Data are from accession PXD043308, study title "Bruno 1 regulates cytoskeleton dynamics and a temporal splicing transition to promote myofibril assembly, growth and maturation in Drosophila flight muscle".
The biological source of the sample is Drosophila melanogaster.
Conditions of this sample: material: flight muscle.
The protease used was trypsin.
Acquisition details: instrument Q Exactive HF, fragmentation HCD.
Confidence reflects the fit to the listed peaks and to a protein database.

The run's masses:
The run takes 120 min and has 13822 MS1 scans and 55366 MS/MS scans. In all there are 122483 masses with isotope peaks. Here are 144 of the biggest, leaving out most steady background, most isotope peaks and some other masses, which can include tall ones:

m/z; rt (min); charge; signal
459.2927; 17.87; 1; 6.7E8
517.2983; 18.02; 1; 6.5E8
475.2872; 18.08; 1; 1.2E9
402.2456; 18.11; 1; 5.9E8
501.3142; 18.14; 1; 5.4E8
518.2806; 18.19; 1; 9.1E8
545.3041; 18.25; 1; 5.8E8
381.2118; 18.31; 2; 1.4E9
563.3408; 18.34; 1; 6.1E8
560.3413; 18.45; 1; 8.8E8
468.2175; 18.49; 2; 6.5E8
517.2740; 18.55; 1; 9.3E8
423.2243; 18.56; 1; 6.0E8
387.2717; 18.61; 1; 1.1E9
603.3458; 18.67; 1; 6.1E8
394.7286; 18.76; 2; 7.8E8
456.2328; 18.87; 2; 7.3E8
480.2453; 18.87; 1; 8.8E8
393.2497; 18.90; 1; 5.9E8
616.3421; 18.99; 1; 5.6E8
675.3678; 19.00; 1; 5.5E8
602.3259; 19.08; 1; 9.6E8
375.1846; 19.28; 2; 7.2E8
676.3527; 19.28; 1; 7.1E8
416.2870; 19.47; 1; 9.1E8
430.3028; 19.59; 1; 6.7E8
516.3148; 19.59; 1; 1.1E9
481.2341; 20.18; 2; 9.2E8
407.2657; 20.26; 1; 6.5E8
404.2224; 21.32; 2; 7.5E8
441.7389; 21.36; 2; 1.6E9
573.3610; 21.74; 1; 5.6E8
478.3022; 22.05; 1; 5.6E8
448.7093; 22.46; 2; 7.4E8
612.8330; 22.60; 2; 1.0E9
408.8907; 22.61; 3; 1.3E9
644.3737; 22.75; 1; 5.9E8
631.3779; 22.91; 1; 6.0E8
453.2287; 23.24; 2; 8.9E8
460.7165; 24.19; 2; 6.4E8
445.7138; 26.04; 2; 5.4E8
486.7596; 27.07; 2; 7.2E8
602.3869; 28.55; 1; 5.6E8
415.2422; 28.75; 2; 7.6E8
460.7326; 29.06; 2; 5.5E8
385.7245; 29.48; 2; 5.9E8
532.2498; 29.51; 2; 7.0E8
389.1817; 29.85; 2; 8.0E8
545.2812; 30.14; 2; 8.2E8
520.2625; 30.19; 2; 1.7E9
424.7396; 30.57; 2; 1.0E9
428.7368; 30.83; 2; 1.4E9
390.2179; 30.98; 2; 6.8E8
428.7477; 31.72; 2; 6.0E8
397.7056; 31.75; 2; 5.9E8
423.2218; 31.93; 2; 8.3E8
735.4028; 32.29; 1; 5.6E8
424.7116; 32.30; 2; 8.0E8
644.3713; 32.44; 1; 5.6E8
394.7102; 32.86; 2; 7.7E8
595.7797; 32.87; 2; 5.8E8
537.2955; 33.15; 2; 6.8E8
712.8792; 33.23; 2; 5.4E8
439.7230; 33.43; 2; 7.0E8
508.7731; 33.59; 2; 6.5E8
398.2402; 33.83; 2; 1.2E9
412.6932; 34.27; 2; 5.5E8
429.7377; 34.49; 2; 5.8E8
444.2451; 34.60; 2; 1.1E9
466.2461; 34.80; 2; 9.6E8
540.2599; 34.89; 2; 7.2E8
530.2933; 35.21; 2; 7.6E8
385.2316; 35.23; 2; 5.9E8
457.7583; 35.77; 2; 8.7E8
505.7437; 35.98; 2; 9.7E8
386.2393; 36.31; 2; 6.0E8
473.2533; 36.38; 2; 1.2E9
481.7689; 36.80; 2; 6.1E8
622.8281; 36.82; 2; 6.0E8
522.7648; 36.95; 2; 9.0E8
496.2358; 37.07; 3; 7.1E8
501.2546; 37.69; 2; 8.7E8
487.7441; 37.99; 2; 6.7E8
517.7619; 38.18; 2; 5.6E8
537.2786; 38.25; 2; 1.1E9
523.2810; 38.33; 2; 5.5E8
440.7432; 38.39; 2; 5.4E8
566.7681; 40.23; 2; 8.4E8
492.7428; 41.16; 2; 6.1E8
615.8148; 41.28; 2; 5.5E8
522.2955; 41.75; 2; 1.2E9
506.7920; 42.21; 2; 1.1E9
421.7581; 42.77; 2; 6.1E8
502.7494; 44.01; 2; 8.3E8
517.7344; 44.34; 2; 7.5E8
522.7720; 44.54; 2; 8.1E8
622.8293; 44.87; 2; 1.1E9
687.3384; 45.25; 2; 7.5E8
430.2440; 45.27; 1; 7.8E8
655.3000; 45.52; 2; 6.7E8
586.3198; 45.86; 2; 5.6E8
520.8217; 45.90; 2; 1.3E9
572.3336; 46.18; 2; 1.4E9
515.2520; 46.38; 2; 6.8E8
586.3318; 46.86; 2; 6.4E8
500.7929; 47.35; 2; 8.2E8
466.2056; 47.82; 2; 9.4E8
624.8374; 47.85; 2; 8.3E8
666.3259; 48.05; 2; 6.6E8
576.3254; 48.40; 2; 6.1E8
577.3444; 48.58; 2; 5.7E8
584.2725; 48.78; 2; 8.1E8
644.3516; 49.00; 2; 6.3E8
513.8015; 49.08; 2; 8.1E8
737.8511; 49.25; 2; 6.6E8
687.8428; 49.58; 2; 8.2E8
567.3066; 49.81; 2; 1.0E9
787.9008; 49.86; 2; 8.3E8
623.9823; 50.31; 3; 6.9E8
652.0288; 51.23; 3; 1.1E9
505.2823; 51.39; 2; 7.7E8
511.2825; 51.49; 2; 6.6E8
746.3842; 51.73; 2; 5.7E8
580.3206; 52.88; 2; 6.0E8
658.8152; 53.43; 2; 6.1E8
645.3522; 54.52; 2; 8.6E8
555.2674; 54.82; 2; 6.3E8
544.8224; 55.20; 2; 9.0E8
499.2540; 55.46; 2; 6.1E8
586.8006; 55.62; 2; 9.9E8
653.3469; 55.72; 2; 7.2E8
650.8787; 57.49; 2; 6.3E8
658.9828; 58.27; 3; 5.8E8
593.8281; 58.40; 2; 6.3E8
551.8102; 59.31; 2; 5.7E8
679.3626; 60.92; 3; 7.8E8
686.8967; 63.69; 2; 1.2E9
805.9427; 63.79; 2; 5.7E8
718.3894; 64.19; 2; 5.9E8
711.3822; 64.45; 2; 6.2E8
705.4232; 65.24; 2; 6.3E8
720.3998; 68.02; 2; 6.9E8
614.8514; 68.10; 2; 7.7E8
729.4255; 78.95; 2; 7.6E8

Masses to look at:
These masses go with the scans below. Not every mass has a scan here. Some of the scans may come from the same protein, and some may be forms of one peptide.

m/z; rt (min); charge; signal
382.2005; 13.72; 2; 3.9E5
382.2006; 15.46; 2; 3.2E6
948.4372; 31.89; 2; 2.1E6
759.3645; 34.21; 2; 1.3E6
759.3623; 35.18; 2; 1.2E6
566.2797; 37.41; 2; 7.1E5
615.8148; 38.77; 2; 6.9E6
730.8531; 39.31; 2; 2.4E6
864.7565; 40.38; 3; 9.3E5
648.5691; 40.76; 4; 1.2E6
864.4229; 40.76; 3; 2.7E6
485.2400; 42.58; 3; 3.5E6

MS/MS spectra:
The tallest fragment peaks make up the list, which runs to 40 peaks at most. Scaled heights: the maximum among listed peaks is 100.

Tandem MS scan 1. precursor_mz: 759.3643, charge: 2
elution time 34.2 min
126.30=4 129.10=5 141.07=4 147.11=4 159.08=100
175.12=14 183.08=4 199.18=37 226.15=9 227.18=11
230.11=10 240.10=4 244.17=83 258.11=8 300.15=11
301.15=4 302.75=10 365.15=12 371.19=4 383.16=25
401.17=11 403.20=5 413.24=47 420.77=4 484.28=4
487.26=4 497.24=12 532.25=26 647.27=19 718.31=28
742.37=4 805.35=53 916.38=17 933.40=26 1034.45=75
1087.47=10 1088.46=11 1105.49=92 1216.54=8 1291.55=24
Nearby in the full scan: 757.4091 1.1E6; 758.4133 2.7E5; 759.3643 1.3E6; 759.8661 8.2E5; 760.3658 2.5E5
Peptide: LLE(cam)ATQSADENNR
Certainty: strong
Could also be: nothing close
Fragment ions: 141.07 (internal-SA-H2O); 159.08 (internal-SA); 175.12 (y1); 199.18 (a2); 227.18 (b2); 230.11 (internal-TQ); 240.10 (internal-E(cam)A-H2O); 258.11 (internal-E(cam)A); 300.15 (internal-LE(cam)); 371.19 (internal-LE(cam)A); 403.20 (y3); 413.24 (b3); 484.28 (b4); 532.25 (y4); 647.27 (y5); 718.31 (y6); 805.35 (y7); 916.38 (y8-NH3); 933.40 (y8); 1034.45 (y9); 1087.47 (y10-H2O); 1088.46 (y10-NH3); 1105.49 (y10); 1291.55 (y11)

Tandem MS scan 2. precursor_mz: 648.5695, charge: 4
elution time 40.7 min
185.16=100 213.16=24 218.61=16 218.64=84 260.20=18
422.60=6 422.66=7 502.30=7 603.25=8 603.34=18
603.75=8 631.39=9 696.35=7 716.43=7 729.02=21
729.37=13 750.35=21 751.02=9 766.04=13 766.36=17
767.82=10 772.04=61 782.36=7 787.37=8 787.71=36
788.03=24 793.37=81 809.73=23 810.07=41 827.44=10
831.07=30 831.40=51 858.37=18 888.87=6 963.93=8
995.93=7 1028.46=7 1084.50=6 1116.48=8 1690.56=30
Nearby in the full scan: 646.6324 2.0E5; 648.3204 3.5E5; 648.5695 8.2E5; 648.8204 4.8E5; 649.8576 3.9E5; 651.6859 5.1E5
Peptide: VLENRSQQDEERM(ox)DQLTNQLK picked at isotope +1
Certainty: strong
Could also be: nothing close
Fragment ions: 185.16 (a2); 213.16 (b2); 260.20 (y2); 502.30 (y4); 603.34 (y5); 696.35 (y11++); 716.43 (y6); 750.35 (y18+++); 793.37 (y19+++); 827.44 (b7); 831.07 (y20+++); 831.40 (y20+++ iso1)

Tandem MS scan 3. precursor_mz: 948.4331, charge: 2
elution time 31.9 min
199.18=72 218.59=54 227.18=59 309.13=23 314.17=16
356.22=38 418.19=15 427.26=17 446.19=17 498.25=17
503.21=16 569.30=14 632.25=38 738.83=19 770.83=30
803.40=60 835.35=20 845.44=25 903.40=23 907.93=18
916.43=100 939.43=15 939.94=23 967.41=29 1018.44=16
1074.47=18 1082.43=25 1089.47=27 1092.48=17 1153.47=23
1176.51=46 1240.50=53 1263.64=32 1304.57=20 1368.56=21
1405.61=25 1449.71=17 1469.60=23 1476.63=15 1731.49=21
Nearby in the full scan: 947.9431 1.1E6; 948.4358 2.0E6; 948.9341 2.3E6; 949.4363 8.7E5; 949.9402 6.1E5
Peptide: LLEATQSADENNRM(ox)C(cam)K
Certainty: very strong
Could also be: nothing close
Fragment ions: 199.18 (a2); 227.18 (b2); 314.17 (internal-LEA); 356.22 (b3); 427.26 (b4); 738.83 (y13-CH4SO++); 770.83 (y13++); 835.35 (y14++); 903.40 (y7-CH4SO); 916.43 (precursor-CH4SO++); 939.43 (precursor-H2O++); 939.94 (precursor-H2O++ iso1); 967.41 (y7); 1018.44 (y8-CH4SO); 1082.43 (y8); 1089.47 (y9-CH4SO); 1153.47 (y9); 1176.51 (y10-CH4SO); 1240.50 (y10); 1304.57 (y11-CH4SO); 1368.56 (y11); 1405.61 (y12-CH4SO); 1469.60 (y12)

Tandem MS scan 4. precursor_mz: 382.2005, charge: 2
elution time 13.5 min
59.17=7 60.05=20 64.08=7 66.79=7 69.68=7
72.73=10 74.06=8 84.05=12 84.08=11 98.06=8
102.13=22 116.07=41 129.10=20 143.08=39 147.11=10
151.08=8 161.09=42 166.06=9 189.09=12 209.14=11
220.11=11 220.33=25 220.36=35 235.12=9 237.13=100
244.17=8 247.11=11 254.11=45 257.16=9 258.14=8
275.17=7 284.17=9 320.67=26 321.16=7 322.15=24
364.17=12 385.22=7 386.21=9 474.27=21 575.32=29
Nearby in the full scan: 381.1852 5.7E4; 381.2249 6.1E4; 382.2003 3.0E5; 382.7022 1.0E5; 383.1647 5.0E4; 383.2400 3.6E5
Peptide: STTAQQK
Certainty: very strong
Could also be: nothing close
Fragment ions: 60.05 (a1); 74.06 (immonium T); 84.05 (immonium Q-NH3); 84.08 (immonium K-NH3); 129.10 (y1-H2O); 147.11 (y1); 161.09 (a2); 189.09 (b2); 257.16 (y2-H2O); 258.14 (y2-NH3); 275.17 (y2); 385.22 (y3-H2O); 386.21 (y3-NH3); 474.27 (y4); 575.32 (y5)

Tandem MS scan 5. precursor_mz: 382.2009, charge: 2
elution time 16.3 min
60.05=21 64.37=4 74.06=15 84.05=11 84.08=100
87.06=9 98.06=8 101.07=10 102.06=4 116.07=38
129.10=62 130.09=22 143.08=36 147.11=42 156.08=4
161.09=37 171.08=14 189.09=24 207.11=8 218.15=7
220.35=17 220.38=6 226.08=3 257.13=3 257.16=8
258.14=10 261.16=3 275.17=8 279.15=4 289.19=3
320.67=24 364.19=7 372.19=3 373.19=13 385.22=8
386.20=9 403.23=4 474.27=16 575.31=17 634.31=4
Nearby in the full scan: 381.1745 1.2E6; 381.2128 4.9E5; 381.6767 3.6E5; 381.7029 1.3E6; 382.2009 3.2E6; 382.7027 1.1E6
The same precursor as scan 4, but 3 min later. The peaks in common include that scan's b2, y1, y2, y4 and y5.
Peptide: STTAQQK
Certainty: very strong
Could also be: nothing close
Fragment ions: 60.05 (a1); 74.06 (immonium T); 84.05 (immonium Q-NH3); 84.08 (immonium K-NH3); 101.07 (immonium Q); 129.10 (y1-H2O); 130.09 (y1-NH3); 147.11 (y1); 161.09 (a2); 171.08 (b2-H2O); 189.09 (b2); 257.16 (y2-H2O); 258.14 (y2-NH3); 275.17 (y2); 279.15 (y5-H2O++); 373.19 (precursor-H2O++); 385.22 (y3-H2O); 386.20 (y3-NH3); 403.23 (y3); 474.27 (y4); 575.31 (y5)

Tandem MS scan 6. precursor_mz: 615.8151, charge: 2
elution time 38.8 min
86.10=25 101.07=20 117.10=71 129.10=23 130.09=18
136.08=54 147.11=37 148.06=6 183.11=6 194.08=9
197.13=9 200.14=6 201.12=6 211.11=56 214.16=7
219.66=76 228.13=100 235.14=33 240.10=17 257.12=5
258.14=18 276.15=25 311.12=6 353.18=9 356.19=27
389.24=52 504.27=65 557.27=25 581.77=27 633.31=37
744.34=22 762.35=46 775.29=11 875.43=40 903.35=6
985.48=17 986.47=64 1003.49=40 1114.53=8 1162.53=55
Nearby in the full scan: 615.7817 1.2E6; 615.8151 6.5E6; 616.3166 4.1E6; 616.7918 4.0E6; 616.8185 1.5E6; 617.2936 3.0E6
Peptide: VQQIEEDLEK
Certainty: very strong
Could also be: nothing close
Fragment ions: 86.10 (immonium L/I); 101.07 (immonium Q); 129.10 (y1-H2O); 130.09 (y1-NH3); 147.11 (y1); 200.14 (a2); 211.11 (b2-NH3); 228.13 (b2); 257.12 (internal-QQ); 258.14 (y2-H2O); 276.15 (y2); 356.19 (b3); 389.24 (y3); 504.27 (y4); 557.27 (y9-H2O++); 633.31 (y5); 744.34 (y6-H2O); 762.35 (y6); 875.43 (y7); 985.48 (y8-H2O); 986.47 (y8-NH3); 1003.49 (y8); 1114.53 (y9-NH3)

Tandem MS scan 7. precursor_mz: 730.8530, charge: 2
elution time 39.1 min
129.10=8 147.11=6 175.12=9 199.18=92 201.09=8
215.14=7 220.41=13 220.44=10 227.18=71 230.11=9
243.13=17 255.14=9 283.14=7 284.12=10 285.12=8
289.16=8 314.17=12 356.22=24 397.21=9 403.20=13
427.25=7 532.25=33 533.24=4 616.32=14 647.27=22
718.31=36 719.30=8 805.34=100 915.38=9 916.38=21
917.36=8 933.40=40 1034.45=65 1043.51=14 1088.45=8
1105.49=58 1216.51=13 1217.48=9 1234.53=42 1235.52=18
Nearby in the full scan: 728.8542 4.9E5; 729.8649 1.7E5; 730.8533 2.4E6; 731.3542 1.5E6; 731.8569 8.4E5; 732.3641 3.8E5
Against scan 1, the neutral mass is about 57.02 Da lighter. Recurring here: that scan's y3, y4, y5, y6, y7, y8, y9 and y10. Moved by the same mass: that scan's b3 to 356.22, b4 to 427.25, y11 to 1234.53.
Peptide: LLEATQSADENNR
Certainty: very strong
Could also be: nothing close
Fragment ions: 175.12 (y1); 199.18 (a2); 201.09 (internal-EA); 215.14 (internal-LE-CO); 227.18 (b2); 230.11 (internal-TQ); 243.13 (internal-LE); 289.16 (y2); 356.22 (b3); 403.20 (y3); 427.25 (b4); 532.25 (y4); 647.27 (y5); 718.31 (y6); 805.34 (y7); 916.38 (y8-NH3); 933.40 (y8); 1034.45 (y9); 1088.45 (y10-NH3); 1105.49 (y10); 1216.51 (y11-H2O); 1234.53 (y11)

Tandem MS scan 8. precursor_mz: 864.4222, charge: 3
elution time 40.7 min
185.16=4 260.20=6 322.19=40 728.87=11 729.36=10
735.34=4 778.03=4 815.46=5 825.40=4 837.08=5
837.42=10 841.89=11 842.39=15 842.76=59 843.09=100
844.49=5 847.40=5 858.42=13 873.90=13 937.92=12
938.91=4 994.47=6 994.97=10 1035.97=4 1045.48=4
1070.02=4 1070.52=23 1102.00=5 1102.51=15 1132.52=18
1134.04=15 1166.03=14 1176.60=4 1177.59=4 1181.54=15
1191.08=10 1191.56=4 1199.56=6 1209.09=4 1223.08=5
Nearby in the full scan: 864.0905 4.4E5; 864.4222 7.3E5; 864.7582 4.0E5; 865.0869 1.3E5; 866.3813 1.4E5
Peptide: VLENRSQQDEERM(ox)DQLTNQLK picked at isotope +1
Certainty: strong
Could also be: nothing close
Fragment ions: 185.16 (a2); 260.20 (y2); 842.76 (precursor-CH4SO+++); 843.09 (precursor-CH4SO+++ iso1); 844.49 (y7); 858.42 (precursor-NH3+++); 873.90 (b14++); 937.92 (b15++); 994.47 (b16++); 994.97 (b16++ iso1); 1035.97 (b17-H2O++); 1070.52 (b9); 1102.00 (b18++); 1166.03 (b19++); 1181.54 (b10-H2O); 1199.56 (b10)

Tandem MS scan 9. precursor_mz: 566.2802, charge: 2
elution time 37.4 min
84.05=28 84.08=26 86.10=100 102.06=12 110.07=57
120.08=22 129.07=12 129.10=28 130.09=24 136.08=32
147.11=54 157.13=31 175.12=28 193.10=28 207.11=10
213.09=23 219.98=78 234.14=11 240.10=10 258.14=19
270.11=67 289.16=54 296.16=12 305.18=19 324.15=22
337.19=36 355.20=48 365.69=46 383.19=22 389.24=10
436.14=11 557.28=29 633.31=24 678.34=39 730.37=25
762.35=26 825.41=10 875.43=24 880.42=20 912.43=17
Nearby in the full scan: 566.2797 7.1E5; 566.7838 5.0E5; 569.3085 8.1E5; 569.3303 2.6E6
Against scan 6, the neutral mass is about 99.07 Da lighter. The peaks in common include scan 6's y1, y3, y5, y6 and y7.
Peptide: QQIEEDLEK
Certainty: very strong
Could also be: nothing close
Fragment ions: 84.05 (immonium E-H2O); 84.08 (immonium K-NH3); 86.10 (immonium L/I); 102.06 (immonium E); 129.10 (y1-H2O); 130.09 (y1-NH3); 147.11 (y1); 240.10 (b2-NH3); 258.14 (y2-H2O); 389.24 (y3); 557.28 (precursor-H2O++); 633.31 (y5); 762.35 (y6); 875.43 (y7)

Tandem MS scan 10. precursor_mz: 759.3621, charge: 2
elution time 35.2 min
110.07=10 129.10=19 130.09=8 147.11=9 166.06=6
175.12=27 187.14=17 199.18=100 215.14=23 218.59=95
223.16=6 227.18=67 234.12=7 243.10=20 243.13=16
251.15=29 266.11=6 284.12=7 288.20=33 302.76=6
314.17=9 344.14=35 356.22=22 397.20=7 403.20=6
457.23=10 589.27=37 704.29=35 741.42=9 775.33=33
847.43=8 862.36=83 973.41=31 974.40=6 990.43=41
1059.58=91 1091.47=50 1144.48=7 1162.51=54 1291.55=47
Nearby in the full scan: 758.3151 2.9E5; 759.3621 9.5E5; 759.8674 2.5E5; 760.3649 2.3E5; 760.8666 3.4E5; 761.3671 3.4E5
Same precursor as scan 1. A modification may sit on another residue here, which would move the fragments between the two sites. Shared peaks include scan 1's b2, y1, y3 and y11.
Peptide: LLEATQSADE(cam)NNR
Certainty: moderate
Could also be: nothing close
Fragment ions: 175.12 (y1); 199.18 (a2); 215.14 (internal-LE-CO); 227.18 (b2); 243.13 (internal-LE); 314.17 (internal-LEA); 356.22 (b3); 403.20 (y3); 589.27 (y4); 704.29 (y5); 775.33 (y6); 862.36 (y7); 973.41 (y8-NH3); 990.43 (y8); 1091.47 (y9); 1162.51 (y10); 1291.55 (y11)

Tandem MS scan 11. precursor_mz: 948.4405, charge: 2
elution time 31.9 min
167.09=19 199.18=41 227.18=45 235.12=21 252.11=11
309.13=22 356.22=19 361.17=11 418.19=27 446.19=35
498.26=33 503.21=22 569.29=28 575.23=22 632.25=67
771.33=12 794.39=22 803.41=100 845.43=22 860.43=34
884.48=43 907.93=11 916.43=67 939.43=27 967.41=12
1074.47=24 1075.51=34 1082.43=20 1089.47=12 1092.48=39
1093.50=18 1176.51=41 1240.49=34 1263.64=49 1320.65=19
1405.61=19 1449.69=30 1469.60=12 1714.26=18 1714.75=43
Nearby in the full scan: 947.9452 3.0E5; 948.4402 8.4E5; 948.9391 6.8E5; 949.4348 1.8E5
The same precursor as scan 3 and at about the same time. The peaks in common include scan 3's b2, b3, y7, y8, y10 and y12.
Peptide: LLEATQSADENNRM(ox)C(cam)K
Certainty: strong
Could also be: nothing close
Fragment ions: 199.18 (a2); 227.18 (b2); 356.22 (b3); 916.43 (precursor-CH4SO++); 939.43 (precursor-H2O++); 967.41 (y7); 1082.43 (y8); 1089.47 (y9-CH4SO); 1176.51 (y10-CH4SO); 1240.49 (y10); 1405.61 (y12-CH4SO); 1469.60 (y12)

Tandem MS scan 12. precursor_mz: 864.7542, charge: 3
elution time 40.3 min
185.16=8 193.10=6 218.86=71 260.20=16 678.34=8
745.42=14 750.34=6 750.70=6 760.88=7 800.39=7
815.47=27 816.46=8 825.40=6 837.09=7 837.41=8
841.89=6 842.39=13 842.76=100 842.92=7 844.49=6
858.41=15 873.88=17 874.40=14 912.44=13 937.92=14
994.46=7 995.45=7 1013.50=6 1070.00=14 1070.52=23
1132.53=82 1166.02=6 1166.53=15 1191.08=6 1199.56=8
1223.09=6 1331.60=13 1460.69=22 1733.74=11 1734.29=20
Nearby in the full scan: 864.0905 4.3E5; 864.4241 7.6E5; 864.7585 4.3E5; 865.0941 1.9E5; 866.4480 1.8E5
Peptide: VLENRSQQDEERM(ox)DQLTNQLK picked at isotope +2
Certainty: strong
Could also be: nothing close
Fragment ions: 185.16 (a2); 260.20 (y2); 760.88 (y12++); 842.76 (precursor-CH4SO+++); 844.49 (y7); 858.41 (precursor-NH3+++); 873.88 (b14++); 937.92 (b15++); 994.46 (b16++); 1070.52 (b9); 1199.56 (b10)

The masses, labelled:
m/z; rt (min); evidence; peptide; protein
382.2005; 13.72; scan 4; STTAQQK; Tm2
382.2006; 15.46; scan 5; STTAQQK; Tm2
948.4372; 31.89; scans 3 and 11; LLEATQSADENNRM(ox)C(cam)K; Tm2
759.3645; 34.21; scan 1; LLE(cam)ATQSADENNR; Tm2
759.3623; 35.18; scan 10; LLEATQSADE(cam)NNR (uncertain); Tm2, if the peptide is right
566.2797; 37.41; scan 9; QQIEEDLEK; Tm2
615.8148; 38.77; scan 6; VQQIEEDLEK; Tm2
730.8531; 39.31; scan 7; LLEATQSADENNR; Tm2
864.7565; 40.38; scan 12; VLENRSQQDEERM(ox)DQLTNQLK picked at isotope +2; Tm2
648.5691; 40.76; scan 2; VLENRSQQDEERM(ox)DQLTNQLK picked at isotope +1; Tm2
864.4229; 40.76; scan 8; VLENRSQQDEERM(ox)DQLTNQLK picked at isotope +1; Tm2
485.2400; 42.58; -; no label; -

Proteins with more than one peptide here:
- Scans 1, 2, 3, 4, 5, 6, 7, 8, 9, 11 and 12: 6 peptides of Tropomyosin-2 (Tm2, P09491). These scans cover residues 92-101 and 106-149 of its 284 residues. Scan 10 may belong here too.